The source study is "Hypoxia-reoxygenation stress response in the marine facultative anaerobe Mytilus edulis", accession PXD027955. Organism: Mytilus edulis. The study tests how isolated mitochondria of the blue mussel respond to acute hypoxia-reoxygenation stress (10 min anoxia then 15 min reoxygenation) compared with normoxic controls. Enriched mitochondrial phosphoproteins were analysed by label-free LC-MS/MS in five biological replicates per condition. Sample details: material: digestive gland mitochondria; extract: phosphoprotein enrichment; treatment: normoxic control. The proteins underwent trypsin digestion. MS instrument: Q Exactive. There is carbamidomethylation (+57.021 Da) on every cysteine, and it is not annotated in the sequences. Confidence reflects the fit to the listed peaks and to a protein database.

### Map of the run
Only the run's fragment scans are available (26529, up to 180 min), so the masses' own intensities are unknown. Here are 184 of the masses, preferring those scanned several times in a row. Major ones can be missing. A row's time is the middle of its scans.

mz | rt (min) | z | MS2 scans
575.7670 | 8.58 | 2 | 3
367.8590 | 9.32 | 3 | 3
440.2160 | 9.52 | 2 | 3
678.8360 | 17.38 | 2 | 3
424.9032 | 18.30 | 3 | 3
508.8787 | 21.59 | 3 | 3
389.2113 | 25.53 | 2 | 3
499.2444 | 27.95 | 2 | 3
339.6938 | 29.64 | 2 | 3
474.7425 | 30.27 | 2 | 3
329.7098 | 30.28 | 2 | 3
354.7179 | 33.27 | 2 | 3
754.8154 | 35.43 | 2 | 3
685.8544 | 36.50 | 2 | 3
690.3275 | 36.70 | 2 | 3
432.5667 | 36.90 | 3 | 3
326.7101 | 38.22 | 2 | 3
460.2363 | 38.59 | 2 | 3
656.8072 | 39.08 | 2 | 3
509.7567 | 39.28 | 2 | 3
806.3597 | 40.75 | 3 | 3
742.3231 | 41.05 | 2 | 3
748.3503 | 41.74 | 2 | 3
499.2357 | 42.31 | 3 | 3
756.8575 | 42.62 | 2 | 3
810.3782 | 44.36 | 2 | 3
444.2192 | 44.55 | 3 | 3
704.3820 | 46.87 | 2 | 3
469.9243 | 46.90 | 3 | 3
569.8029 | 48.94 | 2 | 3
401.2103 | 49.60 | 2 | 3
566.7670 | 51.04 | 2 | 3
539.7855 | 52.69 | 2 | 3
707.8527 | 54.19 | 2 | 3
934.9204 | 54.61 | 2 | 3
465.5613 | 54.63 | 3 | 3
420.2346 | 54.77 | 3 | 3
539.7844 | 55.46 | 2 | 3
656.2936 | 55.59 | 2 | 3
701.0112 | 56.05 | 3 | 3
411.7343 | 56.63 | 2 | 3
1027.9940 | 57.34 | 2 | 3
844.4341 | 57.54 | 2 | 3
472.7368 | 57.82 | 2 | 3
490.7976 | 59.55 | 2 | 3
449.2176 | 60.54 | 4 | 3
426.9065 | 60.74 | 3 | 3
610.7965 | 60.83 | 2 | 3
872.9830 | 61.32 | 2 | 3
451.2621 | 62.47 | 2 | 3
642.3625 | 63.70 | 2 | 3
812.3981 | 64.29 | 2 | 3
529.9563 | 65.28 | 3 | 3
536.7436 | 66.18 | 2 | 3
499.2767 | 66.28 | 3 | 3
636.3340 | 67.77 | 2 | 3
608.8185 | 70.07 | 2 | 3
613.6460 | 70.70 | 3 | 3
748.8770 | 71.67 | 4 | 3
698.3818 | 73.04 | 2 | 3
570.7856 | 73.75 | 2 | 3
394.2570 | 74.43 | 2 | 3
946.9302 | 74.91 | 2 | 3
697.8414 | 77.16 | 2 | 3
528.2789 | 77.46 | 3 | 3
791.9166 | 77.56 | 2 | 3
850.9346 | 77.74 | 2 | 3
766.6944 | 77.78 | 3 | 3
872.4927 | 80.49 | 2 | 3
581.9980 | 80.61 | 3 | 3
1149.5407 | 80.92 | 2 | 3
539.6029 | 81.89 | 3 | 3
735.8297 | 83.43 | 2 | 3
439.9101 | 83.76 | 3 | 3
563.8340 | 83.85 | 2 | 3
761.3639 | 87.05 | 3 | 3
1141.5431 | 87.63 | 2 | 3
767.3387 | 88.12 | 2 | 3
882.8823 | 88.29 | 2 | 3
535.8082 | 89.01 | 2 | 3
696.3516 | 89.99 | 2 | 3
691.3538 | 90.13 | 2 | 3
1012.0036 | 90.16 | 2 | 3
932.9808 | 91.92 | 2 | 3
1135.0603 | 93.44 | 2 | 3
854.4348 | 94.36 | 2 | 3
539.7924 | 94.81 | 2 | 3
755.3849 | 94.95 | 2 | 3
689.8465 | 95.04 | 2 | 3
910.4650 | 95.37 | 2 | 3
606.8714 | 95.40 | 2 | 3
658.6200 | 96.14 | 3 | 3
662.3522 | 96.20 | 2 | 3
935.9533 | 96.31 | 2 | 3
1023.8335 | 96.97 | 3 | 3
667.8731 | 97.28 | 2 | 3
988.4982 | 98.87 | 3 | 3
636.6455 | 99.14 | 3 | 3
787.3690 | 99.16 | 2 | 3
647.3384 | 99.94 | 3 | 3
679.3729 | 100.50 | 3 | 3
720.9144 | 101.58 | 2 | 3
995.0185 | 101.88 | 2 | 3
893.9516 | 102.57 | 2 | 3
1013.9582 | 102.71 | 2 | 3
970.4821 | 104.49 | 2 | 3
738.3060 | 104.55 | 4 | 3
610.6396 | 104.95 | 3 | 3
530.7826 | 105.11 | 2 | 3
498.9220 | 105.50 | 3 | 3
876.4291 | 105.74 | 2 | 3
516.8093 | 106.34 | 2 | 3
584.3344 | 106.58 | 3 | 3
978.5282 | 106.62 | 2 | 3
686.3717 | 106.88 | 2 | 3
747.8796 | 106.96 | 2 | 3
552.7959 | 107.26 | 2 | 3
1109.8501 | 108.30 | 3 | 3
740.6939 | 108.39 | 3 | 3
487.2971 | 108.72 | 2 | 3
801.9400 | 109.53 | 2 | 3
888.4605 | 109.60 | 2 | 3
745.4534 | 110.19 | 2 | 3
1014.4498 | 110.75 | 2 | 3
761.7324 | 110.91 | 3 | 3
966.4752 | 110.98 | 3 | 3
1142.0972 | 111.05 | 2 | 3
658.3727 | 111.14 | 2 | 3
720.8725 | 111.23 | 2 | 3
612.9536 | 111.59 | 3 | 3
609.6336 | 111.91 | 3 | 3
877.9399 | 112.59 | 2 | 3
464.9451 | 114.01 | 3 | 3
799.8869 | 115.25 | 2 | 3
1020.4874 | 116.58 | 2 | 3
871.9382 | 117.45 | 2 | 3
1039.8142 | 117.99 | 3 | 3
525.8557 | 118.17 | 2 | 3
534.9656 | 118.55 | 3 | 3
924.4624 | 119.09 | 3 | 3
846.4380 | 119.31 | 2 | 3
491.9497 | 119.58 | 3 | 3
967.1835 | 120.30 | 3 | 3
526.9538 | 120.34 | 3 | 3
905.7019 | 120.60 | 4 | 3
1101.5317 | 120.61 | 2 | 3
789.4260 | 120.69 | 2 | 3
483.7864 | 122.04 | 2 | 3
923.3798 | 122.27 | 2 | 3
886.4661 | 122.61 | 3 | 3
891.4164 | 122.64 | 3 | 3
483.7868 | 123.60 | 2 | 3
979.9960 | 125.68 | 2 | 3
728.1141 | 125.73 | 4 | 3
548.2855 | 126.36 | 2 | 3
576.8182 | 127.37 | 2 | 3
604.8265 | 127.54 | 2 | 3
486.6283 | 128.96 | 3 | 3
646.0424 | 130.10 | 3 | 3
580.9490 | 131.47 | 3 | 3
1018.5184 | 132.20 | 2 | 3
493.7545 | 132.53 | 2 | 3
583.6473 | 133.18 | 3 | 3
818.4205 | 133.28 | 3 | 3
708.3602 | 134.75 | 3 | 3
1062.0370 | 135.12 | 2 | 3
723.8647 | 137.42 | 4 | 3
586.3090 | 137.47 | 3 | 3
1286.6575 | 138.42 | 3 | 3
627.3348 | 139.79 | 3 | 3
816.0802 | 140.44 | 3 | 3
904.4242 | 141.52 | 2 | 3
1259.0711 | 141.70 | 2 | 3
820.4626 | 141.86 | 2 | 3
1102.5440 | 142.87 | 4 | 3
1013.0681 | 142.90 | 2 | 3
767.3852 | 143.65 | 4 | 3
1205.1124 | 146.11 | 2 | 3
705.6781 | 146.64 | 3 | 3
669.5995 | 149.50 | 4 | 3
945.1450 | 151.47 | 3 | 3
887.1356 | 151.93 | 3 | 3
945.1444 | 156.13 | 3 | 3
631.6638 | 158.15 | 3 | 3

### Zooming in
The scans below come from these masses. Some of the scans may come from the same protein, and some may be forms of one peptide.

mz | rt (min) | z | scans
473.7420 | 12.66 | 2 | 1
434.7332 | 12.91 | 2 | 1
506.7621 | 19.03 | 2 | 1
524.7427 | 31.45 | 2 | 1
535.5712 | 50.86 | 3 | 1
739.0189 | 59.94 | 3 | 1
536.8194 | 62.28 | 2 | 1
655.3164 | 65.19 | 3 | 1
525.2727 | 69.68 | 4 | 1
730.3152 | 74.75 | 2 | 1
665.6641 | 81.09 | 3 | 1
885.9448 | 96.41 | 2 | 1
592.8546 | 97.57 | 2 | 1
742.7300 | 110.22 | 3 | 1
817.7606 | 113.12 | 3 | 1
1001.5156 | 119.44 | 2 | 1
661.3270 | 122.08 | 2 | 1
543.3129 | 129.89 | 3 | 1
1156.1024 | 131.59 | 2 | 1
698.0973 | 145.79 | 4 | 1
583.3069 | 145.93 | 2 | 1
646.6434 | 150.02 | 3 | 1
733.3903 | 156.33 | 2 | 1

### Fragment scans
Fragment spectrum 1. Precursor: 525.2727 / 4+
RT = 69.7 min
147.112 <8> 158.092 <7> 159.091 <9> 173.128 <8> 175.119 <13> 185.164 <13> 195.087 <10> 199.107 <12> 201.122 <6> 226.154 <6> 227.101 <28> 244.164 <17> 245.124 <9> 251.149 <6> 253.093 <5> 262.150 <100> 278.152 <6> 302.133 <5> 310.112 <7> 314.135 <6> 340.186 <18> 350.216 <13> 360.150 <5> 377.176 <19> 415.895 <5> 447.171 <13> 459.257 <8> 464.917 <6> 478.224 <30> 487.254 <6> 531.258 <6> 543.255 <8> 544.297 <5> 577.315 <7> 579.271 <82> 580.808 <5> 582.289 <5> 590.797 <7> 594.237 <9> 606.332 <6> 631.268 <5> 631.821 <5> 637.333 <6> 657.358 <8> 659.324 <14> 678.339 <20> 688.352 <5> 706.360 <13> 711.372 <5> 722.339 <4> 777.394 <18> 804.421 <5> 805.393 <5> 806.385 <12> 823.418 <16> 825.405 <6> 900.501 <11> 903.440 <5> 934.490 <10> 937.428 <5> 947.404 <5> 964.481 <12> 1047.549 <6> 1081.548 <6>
Proposed peptide: VLHGHDFKPELFVTTDSR
Reliability: 0.99
Fragment ions:
y1 +R	175.119
y2 +S	262.150
y3 +D	377.176
y4 +T	478.224
y5 +T	579.271
y6 +V	678.339
y7 +F	825.405
b3 +VLH	350.216
b5 +GH	544.297
b6 +D	659.324
b7 +F	806.385
b8 +K	934.490
b11 2+ +PEL	637.333
y1-NH3	158.092
y2-NH3	245.124
y3-NH3	360.150
y12-H2O 2+	711.372
a2	185.164
int. VT-CO	173.128
int. HG	195.087
int. PE-CO	199.107
int. VT	201.122
int. KP	226.154
int. PE	227.101
int. LH	251.149
int. HD	253.093
int. GHD	310.112
int. PEL	340.186
int. HGHD	447.171
int. PELF	487.254

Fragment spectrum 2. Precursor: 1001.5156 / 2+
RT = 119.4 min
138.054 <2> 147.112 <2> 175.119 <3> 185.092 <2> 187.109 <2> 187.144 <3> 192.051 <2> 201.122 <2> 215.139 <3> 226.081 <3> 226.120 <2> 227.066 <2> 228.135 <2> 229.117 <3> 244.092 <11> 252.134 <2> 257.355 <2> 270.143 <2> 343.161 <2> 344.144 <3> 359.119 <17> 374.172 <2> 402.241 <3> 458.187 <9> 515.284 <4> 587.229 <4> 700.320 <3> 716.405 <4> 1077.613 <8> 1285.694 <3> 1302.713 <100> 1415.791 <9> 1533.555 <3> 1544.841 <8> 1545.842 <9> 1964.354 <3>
Proposed peptide: NEDVELPQFTITNVNIR
Reliability: 0.99
Fragment ions:
y1 +R	175.119
y3 +NI	402.241
y6 +TNV	716.405
y9 +FTI	1077.613
y11 +PQ	1302.713
y12 +L	1415.791
y13 +E	1544.841
b2 +NE	244.092
b3 +D	359.119
b4 +V	458.187
b5 +E	587.229
b6 +L	700.320
y11-NH3	1285.694
b2-H2O	226.081
b2-NH3	227.066
int. TI-CO	187.144
int. VE-CO	201.122
int. TI	215.139
int. PQ	226.120
int. NI	228.135
int. VE	229.117
int. EDV	344.144
y13 isotope	1545.842

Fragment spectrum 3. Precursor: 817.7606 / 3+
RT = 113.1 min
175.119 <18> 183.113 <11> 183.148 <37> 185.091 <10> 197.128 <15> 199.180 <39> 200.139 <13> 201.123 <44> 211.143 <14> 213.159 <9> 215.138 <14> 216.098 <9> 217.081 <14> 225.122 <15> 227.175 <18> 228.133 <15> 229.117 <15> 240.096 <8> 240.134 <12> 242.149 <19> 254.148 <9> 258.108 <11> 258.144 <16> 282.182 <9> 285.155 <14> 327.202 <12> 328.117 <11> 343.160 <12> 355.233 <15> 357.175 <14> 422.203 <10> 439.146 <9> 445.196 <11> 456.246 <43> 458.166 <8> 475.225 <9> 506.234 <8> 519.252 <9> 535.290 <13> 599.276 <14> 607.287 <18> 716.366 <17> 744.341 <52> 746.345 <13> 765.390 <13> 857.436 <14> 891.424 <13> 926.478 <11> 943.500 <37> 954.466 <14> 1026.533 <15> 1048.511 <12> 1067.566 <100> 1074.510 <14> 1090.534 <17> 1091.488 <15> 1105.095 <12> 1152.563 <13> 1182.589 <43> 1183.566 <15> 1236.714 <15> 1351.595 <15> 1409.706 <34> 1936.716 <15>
Proposed peptide: IIQESEIDINIDPILHTACQK isolated at M+1
Reliability: 0.99
Fragment ions:
y4	506.234
y5 +T	607.287
y6 +H	744.341
y7 +L	857.436
y9 +PI	1067.566
y10 +D	1182.589
y12 +NI	1409.706
y18 2+	1048.511
b2 +II	227.175
b3 +Q	355.233
b20 2+	1152.563
y2-NH3	258.144
a2	199.180
int. DIN	343.160
int. IDIN	456.246

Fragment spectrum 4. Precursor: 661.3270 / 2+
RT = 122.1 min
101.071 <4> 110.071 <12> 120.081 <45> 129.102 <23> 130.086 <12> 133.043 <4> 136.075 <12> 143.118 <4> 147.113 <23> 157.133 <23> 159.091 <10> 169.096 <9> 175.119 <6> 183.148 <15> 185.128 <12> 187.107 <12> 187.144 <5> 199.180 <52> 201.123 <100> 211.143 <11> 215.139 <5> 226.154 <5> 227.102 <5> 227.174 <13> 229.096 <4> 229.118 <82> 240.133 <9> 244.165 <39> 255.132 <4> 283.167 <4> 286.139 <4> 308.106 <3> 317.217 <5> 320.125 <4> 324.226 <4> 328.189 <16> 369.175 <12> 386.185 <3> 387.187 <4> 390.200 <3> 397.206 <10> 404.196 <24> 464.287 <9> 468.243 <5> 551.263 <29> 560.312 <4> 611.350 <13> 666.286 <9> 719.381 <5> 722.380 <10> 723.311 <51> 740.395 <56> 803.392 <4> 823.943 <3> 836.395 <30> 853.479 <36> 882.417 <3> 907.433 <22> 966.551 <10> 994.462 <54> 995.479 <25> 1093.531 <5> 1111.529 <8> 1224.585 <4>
Proposed peptide: DLVSAIGDFCPK
Reliability: 0.99
Fragment ions:
y1 +K	147.113
y2 +P	244.165
y3 +C	404.196
y4 +F	551.263
y5 +D	666.286
y6 +G	723.311
y7 +I	836.395
y8 +A	907.433
y9 +S	994.462
y10 +V	1093.531
b2 +DL	229.118
b3 +V	328.189
y1-H2O	129.102
y1-NH3	130.086
y2-H2O	226.154
y3-H2O	386.185
b4-H2O	397.206
b5-H2O	468.243
a2	201.123
int. AI-CO	157.133
int. VS-H2O	169.096
int. AI	185.128
int. VS	187.107
int. IGD	286.139
int. FC	308.106
int. GDF	320.125
imm F	120.081
imm C(cam)	133.043

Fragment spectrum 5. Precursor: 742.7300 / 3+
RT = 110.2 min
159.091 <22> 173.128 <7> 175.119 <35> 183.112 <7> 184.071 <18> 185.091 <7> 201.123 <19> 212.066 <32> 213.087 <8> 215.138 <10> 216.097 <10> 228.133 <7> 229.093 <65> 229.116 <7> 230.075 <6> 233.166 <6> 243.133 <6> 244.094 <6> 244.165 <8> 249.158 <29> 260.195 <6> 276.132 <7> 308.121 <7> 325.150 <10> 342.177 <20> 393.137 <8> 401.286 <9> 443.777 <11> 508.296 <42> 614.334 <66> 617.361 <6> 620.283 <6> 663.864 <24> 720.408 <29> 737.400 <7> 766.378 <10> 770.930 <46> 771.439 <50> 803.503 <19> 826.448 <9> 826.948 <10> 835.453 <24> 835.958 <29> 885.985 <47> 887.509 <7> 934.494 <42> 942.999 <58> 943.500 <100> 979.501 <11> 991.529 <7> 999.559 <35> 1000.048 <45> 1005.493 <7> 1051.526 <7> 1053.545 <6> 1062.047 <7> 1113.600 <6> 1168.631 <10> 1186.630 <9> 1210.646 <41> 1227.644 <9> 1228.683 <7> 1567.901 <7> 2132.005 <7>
Proposed peptide: NNLNTETLVPDELRSELIR
Reliability: 0.99
Fragment ions:
y1 +R	175.119
y3 +LI	401.286
y5 +SE	617.361
y7 2+ +LR	443.777
y8 2+ +E	508.296
y10 2+ +PD	614.334
y11 2+ +V	663.864
y12 2+ +L	720.408
y13 2+ +T	770.930
y14 2+ +E	835.453
y15 2+ +T	885.985
y16 2+ +N	942.999
y17 2+ +L	999.559
b2 +NN	229.093
b3 +L	342.177
y9-NH3	1113.600
y10-NH3	1210.646
y14-H2O 2+	826.448
y14-NH3 2+	826.948
y16-NH3 2+	934.494
b2-NH3	212.066
b3-NH3	325.150
int. PD-CO	185.091
int. PD	213.087
int. TL	215.138
int. NT	216.097
int. NL	228.133
int. EL	243.133
y13 2+ isotope	771.439
y14 2+ isotope	835.958
y16 2+ isotope	943.500

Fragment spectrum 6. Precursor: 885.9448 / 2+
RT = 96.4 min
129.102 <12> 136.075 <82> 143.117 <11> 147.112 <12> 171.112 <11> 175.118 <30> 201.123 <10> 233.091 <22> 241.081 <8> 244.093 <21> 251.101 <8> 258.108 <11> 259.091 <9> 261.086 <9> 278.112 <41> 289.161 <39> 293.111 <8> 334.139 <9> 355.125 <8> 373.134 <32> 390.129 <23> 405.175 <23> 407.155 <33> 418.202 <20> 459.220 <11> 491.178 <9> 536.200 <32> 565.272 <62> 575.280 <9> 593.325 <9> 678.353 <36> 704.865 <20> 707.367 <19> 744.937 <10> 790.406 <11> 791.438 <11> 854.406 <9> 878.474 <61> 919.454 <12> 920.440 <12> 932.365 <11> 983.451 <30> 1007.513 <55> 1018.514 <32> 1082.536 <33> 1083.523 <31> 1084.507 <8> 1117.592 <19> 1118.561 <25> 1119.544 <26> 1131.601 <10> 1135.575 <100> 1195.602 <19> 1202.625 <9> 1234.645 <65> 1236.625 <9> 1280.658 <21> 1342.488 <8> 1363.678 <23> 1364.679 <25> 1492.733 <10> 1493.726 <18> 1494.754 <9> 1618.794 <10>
Proposed peptide: unassigned
Several fragments fit a peptide of similar m/z: YNEEVQESLIFENR (2+), giving y1 175.118, b2 278.112, y2 289.161, b3 407.155, y3 418.202, b4 536.200, y4 565.272, y5 678.353, y6 791.438, y7 878.474, y8 1007.513, y9 1135.575, y10 1234.645, y11 1363.678, y12 1492.733

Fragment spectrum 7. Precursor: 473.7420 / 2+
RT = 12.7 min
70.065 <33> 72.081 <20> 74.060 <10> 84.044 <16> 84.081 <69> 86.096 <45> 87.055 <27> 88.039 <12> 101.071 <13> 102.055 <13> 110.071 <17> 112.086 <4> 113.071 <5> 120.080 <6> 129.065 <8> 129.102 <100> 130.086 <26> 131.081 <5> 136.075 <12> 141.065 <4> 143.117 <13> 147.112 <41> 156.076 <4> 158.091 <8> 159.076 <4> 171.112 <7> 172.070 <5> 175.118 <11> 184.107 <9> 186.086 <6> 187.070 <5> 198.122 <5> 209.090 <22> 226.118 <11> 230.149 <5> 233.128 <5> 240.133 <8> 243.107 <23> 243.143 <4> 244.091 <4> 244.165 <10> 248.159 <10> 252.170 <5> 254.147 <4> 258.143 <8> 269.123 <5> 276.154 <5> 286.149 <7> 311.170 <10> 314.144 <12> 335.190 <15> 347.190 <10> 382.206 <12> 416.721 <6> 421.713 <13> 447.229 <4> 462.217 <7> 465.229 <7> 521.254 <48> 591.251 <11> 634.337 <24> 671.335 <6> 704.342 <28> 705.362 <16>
Proposed peptide: NKLEDAEK
Reliability: 0.90
Fragment ions:
y1 +K	147.112
y2 +E	276.154
y3 +A	347.190
y4 +D	462.217
y6 +LE	704.342
y7 2+ +K	416.721
b2 +NK	243.143
b6	671.335
y1-H2O	129.102
y1-NH3	130.086
y2-H2O	258.143
b2-NH3	226.118
a1	87.055
precursor-NH3 2+	465.229
imm E-H2O	84.044
imm K-NH3	84.081
imm L/I	86.096
imm D	88.039
imm E	102.055

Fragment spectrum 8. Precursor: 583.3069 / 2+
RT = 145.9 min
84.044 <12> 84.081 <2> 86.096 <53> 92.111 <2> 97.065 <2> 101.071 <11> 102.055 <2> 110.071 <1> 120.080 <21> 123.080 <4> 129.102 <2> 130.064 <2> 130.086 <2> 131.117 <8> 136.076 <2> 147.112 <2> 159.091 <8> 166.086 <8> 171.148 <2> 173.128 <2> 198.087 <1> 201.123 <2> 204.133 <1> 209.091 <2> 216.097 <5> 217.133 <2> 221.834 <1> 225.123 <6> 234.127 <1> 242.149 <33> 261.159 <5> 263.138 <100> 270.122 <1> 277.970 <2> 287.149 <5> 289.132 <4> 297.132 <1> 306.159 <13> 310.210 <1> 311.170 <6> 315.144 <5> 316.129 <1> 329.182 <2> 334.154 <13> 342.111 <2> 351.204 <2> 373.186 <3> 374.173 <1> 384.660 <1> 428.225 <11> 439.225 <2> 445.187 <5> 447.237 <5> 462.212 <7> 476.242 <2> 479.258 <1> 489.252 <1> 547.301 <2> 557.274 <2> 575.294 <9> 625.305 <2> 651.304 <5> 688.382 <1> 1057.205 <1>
Proposed peptide: no reliable match

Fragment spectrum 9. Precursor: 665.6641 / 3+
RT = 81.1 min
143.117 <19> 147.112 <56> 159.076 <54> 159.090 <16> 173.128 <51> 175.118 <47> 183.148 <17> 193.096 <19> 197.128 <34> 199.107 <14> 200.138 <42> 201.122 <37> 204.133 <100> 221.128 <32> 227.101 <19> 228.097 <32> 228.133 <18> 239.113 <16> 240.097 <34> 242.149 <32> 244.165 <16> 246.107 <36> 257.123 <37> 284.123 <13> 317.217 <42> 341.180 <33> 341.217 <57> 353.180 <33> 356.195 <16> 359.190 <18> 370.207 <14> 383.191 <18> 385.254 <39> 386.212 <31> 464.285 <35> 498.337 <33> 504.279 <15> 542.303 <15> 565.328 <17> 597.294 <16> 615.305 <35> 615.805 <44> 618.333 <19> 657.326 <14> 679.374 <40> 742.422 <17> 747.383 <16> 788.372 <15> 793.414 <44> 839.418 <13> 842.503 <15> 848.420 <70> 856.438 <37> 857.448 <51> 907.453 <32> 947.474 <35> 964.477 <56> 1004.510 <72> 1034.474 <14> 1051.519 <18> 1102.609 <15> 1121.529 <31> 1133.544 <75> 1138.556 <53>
Proposed peptide: SASLQQIESSGNNNTFLGK
Reliability: 0.99
Fragment ions:
y1 +K	147.112
y2 +G	204.133
y3 +L	317.217
y4 +F	464.285
y5 +T	565.328
y6 +N	679.374
y7 +N	793.414
y8 +N	907.453
y9 +G	964.477
y10 +S	1051.519
y11 +S	1138.556
b2 +SA	159.076
b3 +S	246.107
b4 +L	359.190
b6 +QQ	615.305
b8 +IE	857.448
y10-NH3	1034.474
y11-NH3	1121.529
b3-H2O	228.097
b4-H2O	341.180
b6-H2O	597.294
b8-H2O	839.418
int. SL-CO	173.128
int. SL	201.122
int. LQ	242.149
int. QQ	257.123
int. LQQ	370.207

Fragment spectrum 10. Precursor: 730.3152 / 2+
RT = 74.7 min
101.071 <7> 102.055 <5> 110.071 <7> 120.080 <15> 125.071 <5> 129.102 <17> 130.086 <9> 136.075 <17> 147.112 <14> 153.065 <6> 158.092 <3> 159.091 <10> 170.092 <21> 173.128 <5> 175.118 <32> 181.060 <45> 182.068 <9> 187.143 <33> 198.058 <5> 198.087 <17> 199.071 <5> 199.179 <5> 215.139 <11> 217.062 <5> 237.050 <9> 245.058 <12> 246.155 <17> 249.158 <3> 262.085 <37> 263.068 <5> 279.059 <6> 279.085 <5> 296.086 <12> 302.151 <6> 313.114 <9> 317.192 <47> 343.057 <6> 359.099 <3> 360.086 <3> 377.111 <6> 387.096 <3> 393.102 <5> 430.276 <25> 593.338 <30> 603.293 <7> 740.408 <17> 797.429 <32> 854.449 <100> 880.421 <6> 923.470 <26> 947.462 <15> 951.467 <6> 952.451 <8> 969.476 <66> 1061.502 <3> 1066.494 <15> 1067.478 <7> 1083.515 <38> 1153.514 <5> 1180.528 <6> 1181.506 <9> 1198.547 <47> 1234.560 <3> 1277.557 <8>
Proposed peptide: TCDYVGNVPFCK
Reliability: 0.55
Close rivals: anything else - 0.45
Fragment ions:
y1 +K	147.112
y9	1083.515
y10 +D	1198.547
b2 +TC	262.085
b3 +D	377.111
y1-H2O	129.102
y1-NH3	130.086
y9-NH3	1066.494
y10-H2O	1180.528
b3-H2O	359.099
imm F	120.080
imm Y	136.075

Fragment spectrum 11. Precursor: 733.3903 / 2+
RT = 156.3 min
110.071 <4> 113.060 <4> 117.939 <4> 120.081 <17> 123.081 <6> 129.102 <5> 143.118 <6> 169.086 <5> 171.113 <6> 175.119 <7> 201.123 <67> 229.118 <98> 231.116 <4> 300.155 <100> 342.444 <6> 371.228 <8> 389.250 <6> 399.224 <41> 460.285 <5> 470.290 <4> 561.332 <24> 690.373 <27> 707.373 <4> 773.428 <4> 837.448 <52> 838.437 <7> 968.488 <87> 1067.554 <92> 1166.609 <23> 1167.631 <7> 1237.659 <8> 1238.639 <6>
Proposed peptide: unidentified

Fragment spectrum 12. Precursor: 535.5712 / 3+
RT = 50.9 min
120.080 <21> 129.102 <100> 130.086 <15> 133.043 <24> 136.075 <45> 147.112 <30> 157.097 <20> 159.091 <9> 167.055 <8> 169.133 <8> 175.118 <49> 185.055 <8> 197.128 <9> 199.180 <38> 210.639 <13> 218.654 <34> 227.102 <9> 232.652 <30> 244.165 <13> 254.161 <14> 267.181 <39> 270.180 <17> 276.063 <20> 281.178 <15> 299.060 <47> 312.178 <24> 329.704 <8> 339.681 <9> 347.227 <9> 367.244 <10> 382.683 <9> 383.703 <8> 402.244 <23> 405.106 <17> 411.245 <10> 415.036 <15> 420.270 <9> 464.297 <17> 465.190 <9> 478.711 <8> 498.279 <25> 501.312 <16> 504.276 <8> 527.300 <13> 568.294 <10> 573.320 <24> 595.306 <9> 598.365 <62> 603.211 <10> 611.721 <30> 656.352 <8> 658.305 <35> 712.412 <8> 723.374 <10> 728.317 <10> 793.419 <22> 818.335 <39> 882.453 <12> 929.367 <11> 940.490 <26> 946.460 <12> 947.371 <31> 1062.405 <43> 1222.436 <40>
Proposed peptide: GVLICDECCSVHR
Reliability: 0.99
Fragment ions:
y1 +R	175.118
y2 +H	312.178
y3 +V	411.245
y4 +S	498.279
y5 +C	658.305
y6 +C	818.335
y7 +E	947.371
y8 +D	1062.405
y9 +C	1222.436
y9 2+	611.721
b2 +GV	157.097
b3 +L	270.180
y7-H2O 2+	465.190
y9-NH3 2+	603.211
a2	129.102
int. CDE	405.106
imm C(cam)	133.043
Probable co-eluting peptide: LPRPPPPEM[Oxidation]PESLK (3+), giving y1 147.112, y3 347.227, b3 367.244, b4 464.297, y5 573.320

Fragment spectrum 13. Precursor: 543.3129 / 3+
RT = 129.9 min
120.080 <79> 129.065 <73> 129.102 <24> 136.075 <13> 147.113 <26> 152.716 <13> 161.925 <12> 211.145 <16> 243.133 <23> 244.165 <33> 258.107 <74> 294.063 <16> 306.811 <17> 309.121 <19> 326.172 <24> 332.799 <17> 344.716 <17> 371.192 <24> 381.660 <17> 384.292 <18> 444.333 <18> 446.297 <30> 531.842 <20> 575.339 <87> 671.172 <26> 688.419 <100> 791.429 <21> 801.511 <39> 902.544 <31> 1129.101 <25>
Proposed peptide: GAELINQTLIESVLK
Reliability: 0.99
Fragment ions:
y1 +K	147.113
y4 +SVL	446.297
y5 +E	575.339
y6 +I	688.419
y6 2+	344.716
y7 +L	801.511
y8 +T	902.544
b2 +GA	129.065
b3 +E	258.107
b4 +L	371.192
y1-H2O	129.102
int. EL	243.133

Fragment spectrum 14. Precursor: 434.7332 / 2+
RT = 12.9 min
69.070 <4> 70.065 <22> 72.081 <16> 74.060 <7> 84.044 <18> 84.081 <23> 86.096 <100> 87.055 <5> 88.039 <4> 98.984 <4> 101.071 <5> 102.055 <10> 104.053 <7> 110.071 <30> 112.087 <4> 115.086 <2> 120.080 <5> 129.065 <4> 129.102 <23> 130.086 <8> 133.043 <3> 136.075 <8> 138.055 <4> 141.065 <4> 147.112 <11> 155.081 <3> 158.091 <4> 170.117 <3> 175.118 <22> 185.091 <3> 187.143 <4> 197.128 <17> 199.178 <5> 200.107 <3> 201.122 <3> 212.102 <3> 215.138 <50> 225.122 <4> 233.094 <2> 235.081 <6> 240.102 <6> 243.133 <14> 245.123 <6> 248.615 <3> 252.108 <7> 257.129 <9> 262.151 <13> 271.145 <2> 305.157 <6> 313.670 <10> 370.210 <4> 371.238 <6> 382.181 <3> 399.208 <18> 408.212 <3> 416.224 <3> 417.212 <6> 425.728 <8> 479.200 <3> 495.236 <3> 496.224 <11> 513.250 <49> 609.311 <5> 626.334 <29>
Proposed peptide: EILNHSR
Reliability: 0.40
Close rivals: EILHNSR - 0.35; anything else - 0.25
The order of two neighbouring residues is in doubt.
Fragment ions, taking the likeliest candidate:
y1 +R	175.118
y2 +S	262.151
y3 +H	399.208
y4 +N	513.250
y4 2+	257.129
y5 +L	626.334
y5 2+	313.670
y6 2+ +I	370.210
b2 +EI	243.133
y1-NH3	158.091
y2-NH3	245.123
y3-NH3	382.181
y4-H2O	495.236
y4-NH3	496.224
y4-NH3 2+	248.615
y5-NH3	609.311
y5-NH3 2+	305.157
b2-H2O	225.122
a1	102.055
a2	215.138
precursor-H2O 2+	425.728
int. NH	252.108
imm E-H2O	84.044
imm L/I	86.096
imm N	87.055
imm H	110.071
imm R-NH3	112.087

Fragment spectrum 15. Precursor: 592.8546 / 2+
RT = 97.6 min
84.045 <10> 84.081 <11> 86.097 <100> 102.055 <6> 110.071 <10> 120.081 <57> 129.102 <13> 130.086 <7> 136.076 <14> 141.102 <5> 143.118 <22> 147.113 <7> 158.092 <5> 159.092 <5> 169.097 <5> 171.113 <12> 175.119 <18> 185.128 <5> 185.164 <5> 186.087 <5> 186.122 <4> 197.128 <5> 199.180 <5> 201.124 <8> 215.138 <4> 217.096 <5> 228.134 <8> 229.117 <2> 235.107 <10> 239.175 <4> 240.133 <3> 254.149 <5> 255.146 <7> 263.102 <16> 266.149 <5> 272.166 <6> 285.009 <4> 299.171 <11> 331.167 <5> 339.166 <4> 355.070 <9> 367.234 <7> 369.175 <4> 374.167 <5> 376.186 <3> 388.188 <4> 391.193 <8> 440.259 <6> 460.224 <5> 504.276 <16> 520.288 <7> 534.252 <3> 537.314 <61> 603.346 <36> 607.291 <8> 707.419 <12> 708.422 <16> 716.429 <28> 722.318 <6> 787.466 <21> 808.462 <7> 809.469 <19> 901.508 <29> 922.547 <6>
Proposed peptide: GLLNAIVISER
Reliability: 0.99
Fragment ions:
y1 +R	175.119
y3 +SE	391.193
y4 +I	504.276
y5 +V	603.346
y6 +I	716.429
y7 +A	787.466
y8 +N	901.508
b2 +GL	171.113
y1-NH3	158.092
y3-NH3	374.167
a2	143.118
int. LNA	299.171
imm E-H2O	84.045
imm L/I	86.097
imm E	102.055
Probable co-eluting peptide: FDLTGIPPAPR (2+), giving b2 263.102, b3 376.186, y4 440.259, b5 534.252, y5 537.314, y7 707.419, y8 808.462

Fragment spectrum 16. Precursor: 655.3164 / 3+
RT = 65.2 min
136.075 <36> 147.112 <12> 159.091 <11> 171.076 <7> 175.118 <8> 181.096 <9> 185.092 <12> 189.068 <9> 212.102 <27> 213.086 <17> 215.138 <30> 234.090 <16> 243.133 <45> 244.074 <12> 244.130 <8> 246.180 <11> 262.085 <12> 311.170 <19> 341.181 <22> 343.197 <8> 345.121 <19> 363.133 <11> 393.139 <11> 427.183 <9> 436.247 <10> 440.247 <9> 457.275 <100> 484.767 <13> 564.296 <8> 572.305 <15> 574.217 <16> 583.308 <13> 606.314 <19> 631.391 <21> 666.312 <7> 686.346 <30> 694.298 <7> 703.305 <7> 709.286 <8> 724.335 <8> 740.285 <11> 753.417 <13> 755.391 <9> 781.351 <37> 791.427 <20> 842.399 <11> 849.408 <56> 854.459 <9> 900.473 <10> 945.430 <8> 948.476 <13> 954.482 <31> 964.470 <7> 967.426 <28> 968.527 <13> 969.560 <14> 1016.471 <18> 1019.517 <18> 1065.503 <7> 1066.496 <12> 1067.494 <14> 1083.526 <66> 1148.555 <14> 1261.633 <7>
Proposed peptide: CTTPDKLEAVYNDPNVK
Reliability: 0.99
Fragment ions:
y1 +K	147.112
y2 +V	246.180
y4 +PN	457.275
y5 +D	572.305
y6 +N	686.346
y7 +Y	849.408
y8 +V	948.476
y9 +A	1019.517
y10 +E	1148.555
y11 +L	1261.633
b2 +CT	262.085
b3 +T	363.133
b6 +PDK	703.305
b8 +LE	945.430
b9 +A	1016.471
y3-NH3	343.197
y4-NH3	440.247
b2-H2O	244.074
b3-H2O	345.121
a2	234.090
int. PNV	311.170
int. PDK	341.181
int. YND	393.139
int. PDKLE	583.308
imm Y	136.075

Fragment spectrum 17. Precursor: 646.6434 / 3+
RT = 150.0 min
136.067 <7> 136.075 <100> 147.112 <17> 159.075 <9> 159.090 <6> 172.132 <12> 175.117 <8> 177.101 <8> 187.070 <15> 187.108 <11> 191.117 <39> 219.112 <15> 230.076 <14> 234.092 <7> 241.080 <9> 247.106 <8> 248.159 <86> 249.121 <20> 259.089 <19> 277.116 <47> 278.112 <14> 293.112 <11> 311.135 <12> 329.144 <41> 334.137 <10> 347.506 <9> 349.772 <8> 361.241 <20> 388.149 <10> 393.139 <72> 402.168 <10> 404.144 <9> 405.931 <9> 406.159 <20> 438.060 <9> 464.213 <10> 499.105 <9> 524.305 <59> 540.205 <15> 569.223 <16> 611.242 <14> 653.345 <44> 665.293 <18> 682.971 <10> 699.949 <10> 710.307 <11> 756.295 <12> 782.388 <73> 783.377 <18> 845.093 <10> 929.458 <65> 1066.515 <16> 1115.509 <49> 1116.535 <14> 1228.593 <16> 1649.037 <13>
Proposed peptide: AFYNDVLGEFEEYITK
Reliability: 0.99
Fragment ions:
y1 +K	147.112
y2 +T	248.159
y3 +I	361.241
y4 +Y	524.305
y5 +E	653.345
y6 +E	782.388
y7 +F	929.458
y9 +GE	1115.509
y10 +L	1228.593
b2 +AF	219.112
b5 +YND	611.242
b6 +V	710.307
a2	191.117
int. GE-CO	159.075
int. GE	187.070
int. ND	230.076
int. EE-H2O	241.080
int. EF-CO	249.121
int. EE	259.089
int. EF	277.116
int. YN	278.112
int. EY	293.112
int. FY	311.135
int. NDV	329.144
int. GEF	334.137
int. EFE-H2O	388.149
int. YND	393.139
int. EFE	406.159
int. FYND	540.205
int. FEEY	569.223
imm Y	136.075

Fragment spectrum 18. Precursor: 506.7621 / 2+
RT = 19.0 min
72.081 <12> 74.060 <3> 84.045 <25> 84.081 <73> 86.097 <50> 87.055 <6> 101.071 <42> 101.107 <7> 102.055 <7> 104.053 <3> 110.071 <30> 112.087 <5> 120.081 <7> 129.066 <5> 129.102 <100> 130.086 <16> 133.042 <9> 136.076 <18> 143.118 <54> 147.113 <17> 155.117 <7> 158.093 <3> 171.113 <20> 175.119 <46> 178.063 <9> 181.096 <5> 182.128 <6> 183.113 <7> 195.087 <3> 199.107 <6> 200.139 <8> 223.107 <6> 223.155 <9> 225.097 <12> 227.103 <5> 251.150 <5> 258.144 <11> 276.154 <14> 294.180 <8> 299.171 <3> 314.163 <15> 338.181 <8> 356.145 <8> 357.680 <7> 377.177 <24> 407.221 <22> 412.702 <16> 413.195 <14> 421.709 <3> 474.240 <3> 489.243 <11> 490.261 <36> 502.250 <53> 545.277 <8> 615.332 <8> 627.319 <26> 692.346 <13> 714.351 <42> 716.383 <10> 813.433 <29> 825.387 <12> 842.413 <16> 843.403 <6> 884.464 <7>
Proposed peptide: GLQSHISDR
Reliability: 0.99
Fragment ions:
y1 +R	175.119
y3 +SD	377.177
y4 +I	490.261
y5 +H	627.319
y5 2+	314.163
y6 +S	714.351
y6 2+	357.680
y7 +Q	842.413
y7 2+	421.709
b2 +GL	171.113
b3 +Q	299.171
y1-NH3	158.093
y7-NH3	825.387
y7-H2O 2+	412.702
y7-NH3 2+	413.195
a2	143.118
int. SHI	338.181
imm Q-NH3	84.045
imm L/I	86.097
imm Q	101.071
imm H	110.071
imm R-NH3	112.087
Probable co-eluting peptide: KAPTIPEEK (2+), giving y1 147.113, b2 200.139, y2 276.154, y4 502.250, y5 615.332, y6 716.383, y7 813.433

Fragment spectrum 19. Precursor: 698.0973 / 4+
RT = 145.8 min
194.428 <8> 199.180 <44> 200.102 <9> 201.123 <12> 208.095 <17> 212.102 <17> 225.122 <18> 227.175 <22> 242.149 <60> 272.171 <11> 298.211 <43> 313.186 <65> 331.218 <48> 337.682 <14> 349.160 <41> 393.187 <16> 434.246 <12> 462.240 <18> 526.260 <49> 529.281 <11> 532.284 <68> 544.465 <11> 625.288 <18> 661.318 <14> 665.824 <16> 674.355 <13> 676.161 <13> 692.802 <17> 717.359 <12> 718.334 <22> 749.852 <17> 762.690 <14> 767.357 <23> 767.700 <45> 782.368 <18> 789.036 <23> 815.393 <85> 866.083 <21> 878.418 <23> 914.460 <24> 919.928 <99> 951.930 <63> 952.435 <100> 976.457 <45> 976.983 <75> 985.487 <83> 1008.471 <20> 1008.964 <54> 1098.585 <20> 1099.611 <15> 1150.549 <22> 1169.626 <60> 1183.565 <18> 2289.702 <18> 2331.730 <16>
Proposed peptide: LQALPNHLFEELAM[Oxidation]DVYDEVDRR
Reliability: 0.90
Fragment ions:
y2 +RR	331.218
y5 +EVD	674.355
y5 2+	337.682
y7 +YD	952.435
y8 2+ +V	526.260
y11 2+ +AM[Oxidation]D	692.802
y15 2+	951.930
y16 2+ +L	1008.471
y17 3+ +H	718.334
b2 +LQ	242.149
b3 +A	313.186
y15-CH4SO 2+	919.928
b2-NH3	225.122
int. PNH	349.160
Probable co-eluting peptide: LLAIAVGTDFTFK (2+), giving b2 227.175, b3 298.211, y7 815.393, y8 914.460, y10 1098.585

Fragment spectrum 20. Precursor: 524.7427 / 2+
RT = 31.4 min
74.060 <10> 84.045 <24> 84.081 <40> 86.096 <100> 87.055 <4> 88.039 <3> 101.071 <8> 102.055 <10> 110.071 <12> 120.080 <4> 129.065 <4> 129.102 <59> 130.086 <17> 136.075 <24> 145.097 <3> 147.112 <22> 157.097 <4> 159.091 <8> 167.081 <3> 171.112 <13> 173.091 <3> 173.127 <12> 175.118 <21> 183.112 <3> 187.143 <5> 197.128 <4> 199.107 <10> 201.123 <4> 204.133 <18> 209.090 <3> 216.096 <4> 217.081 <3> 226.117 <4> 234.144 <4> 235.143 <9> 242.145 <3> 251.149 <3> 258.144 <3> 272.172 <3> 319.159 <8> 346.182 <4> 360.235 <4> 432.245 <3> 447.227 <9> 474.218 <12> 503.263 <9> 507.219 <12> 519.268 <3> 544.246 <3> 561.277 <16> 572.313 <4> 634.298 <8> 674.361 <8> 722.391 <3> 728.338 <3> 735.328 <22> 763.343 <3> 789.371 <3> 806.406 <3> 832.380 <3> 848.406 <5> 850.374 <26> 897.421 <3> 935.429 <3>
Proposed peptide: TPSEDSLDGK
Reliability: 0.99
Fragment ions:
y1 +K	147.112
y2 +G	204.133
y3 +D	319.159
y4 +L	432.245
y5 +S	519.268
y6 +D	634.298
y7 +E	763.343
y8 +S	850.374
y9 2+ +P	474.218
b2 +TP	199.107
y1-H2O	129.102
y1-NH3	130.086
a1	74.060
a2	171.112
a3	258.144
imm E-H2O	84.045
imm K-NH3	84.081
imm L/I	86.096
imm D	88.039
imm E	102.055

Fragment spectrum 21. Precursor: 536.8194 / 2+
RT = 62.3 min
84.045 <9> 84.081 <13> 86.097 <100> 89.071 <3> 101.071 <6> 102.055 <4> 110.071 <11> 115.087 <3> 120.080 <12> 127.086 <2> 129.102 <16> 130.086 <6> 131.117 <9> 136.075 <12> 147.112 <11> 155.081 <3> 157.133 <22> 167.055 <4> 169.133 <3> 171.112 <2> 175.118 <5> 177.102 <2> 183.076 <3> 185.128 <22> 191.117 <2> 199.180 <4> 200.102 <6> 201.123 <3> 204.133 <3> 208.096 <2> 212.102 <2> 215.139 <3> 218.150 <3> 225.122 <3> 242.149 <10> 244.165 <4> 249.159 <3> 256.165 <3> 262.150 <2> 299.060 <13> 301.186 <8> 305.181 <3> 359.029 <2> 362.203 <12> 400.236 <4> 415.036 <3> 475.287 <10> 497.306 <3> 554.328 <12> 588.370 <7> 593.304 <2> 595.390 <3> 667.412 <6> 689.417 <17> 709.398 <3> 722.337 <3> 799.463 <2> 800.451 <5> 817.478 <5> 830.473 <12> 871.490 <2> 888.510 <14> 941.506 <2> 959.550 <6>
Proposed peptide: LAAQTLLGSAK
Reliability: 0.99
Fragment ions:
y1 +K	147.112
y2 +A	218.150
y3 +S	305.181
y4 +G	362.203
y5 +L	475.287
y6 +L	588.370
y7 +T	689.417
y8 +Q	817.478
y9 +A	888.510
y10 +A	959.550
b2 +LA	185.128
b3 +A	256.165
y1-H2O	129.102
y1-NH3	130.086
y2-NH3	201.123
y8-H2O	799.463
y8-NH3	800.451
y8-H2O 2+	400.236
y9-NH3	871.490
a2	157.133
int. LG	171.112
int. AQ	200.102
int. TL	215.139
imm Q-NH3	84.045
imm K-NH3	84.081
imm L/I	86.097
imm Q	101.071

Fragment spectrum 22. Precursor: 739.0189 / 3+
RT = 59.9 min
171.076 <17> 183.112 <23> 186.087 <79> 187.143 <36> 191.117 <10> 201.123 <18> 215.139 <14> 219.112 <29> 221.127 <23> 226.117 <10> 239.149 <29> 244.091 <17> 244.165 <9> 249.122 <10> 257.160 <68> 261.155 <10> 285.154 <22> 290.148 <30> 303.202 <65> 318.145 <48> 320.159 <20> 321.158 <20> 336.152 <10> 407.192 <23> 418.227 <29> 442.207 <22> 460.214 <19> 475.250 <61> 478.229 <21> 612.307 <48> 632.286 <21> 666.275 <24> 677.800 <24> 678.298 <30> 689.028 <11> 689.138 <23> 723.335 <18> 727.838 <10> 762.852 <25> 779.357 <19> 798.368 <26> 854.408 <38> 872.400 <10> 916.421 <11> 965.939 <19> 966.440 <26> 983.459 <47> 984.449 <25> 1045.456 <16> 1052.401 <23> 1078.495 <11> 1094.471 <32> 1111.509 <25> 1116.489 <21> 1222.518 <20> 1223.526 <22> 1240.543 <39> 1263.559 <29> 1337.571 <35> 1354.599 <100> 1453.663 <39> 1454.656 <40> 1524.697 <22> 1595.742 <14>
Proposed peptide: GAGVSTFAAVNEQENQHGN[Deamidated]GVK
Reliability: 0.99
Fragment ions:
y3 +GVK	303.202
y4 +N[Deamidated]	418.227
y5 +G	475.250
y6 +H	612.307
y8 +NQ	854.408
y9 +E	983.459
y10 +Q	1111.509
y11 +E	1240.543
y12 +N	1354.599
y12 2+	677.800
y13 +V	1453.663
y14 +A	1524.697
y14 2+	762.852
y15 +A	1595.742
y15 2+	798.368
y18 2+ +STF	965.939
b3 +GAG	186.087
b4 +V	285.154
y7-NH3	723.335
y11-NH3	1223.526
y12-NH3	1337.571
a4	257.160
int. FA-CO	191.117
int. FA	219.112
int. TF-CO	221.127
int. NE	244.091
int. TF	249.122
int. FAA	290.148
int. STF-H2O	318.145
int. TFA	320.159
int. STF	336.152
int. STFA	407.192
y12 2+ isotope	678.298
y18 2+ isotope	966.440
y13 isotope	1454.656

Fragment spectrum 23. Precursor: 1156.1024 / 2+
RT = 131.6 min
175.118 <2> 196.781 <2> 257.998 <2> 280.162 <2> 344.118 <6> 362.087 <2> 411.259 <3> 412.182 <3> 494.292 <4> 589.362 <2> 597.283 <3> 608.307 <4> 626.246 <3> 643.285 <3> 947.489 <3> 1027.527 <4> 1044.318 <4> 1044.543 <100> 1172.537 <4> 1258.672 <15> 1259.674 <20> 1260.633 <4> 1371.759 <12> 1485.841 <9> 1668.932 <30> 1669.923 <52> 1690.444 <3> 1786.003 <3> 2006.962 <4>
Proposed peptide: GGNDLADPSLITIPPIEQYAAR
Reliability: 0.90
Fragment ions:
y1 +R	175.118
y5	608.307
y8 +PIE	947.489
y9 +P	1044.543
y11 +TI	1258.672
y12 +I	1371.759
y15 +PSL	1668.932
b4	344.118
int. PSLI	411.259
y11 isotope	1259.674
y15 isotope	1669.923

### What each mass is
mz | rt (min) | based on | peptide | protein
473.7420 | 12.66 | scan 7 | NKLEDAEK | IolG (A0A8S3V0P9)
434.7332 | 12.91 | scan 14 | EILNHSR (only a guess) | -
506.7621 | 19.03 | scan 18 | GLQSHISDR | VPS26 (A0A8S3SWG4)
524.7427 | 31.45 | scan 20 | TPSEDSLDGK | PIEZO1_2 (A0A8S3RFI7)
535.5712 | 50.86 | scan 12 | GVLICDECCSVHR | GIT2 (A0A8S3T8K4)
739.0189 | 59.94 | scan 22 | GAGVSTFAAVNEQENQHGN[Deamidated]GVK | Uncharacterized protein (A0A8S3U1C7)
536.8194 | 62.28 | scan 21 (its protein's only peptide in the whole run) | LAAQTLLGSAK | pyrroline-5-carboxylate reductase (A0A8S3S4J0) (rests on one peptide)
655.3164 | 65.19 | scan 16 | CTTPDKLEAVYNDPNVK | IolG (A0A8S3V0P9)
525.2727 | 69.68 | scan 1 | VLHGHDFKPELFVTTDSR | Chromo domain-containing protein (A0A8S3SLG9)
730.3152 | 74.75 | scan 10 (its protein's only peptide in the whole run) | TCDYVGNVPFCK (uncertain) | Uncharacterized protein (A0A8S3R634), if the peptide is right (rests on one peptide)
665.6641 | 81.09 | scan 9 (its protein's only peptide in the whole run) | SASLQQIESSGNNNTFLGK | Signal recognition particle receptor subunit beta (A0A8S3S250) (rests on one peptide)
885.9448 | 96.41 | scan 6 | unknown | -
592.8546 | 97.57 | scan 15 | GLLNAIVISER | Ornithine aminotransferase (A0A8S3T5N3)
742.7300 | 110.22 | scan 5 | NNLNTETLVPDELRSELIR | RAPGEF2 (A0A8S3SMP0)
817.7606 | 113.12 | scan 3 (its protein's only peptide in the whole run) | IIQESEIDINIDPILHTACQK isolated at M+1 | GLG1 (A0A8S3VRG4) (rests on one peptide)
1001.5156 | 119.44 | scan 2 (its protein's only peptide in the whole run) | NEDVELPQFTITNVNIR | GLRA2 (A0A8S3TN32) (rests on one peptide)
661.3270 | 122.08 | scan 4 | DLVSAIGDFCPK | Malate dehydrogenase (A0A8S3V8F3)
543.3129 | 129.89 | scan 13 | GAELINQTLIESVLK | PIEZO1_2 (A0A8S3RFI7)
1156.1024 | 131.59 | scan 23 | GGNDLADPSLITIPPIEQYAAR | Chromo domain-containing protein (A0A8S3SLG9)
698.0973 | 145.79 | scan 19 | LQALPNHLFEELAM[Oxidation]DVYDEVDRR | GIT2 (A0A8S3T8K4)
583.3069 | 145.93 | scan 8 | unknown | -
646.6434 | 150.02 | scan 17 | AFYNDVLGEFEEYITK | Ornithine aminotransferase (A0A8S3T5N3)
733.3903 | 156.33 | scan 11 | unknown | -

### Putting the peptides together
- Scans 1 and 23: 2 peptides of Chromo domain-containing protein (MEDL_31386, A0A8S3SLG9). These scans cover residues 88-105 and 382-403 of its 561 residues.
- Scans 7 and 16: 2 peptides of IolG (MEDL_61643, A0A8S3V0P9). These scans cover residues 14-21 and 32-48 of its 406 residues.
- Scans 12 and 19: 2 peptides of GIT2 (MEDL_40027, A0A8S3T8K4). These scans cover residues 18-30 and 372-394 of its 476 residues.
- Scans 13 and 20: 2 peptides of PIEZO1_2 (MEDL_21209, A0A8S3RFI7). These scans cover residues 566-580 and 806-815 of its 1623 residues.
- Scans 15 and 17: 2 peptides of Ornithine aminotransferase (MEDL_41988, A0A8S3T5N3). These scans cover residues 116-131 and 377-387 of its 440 residues.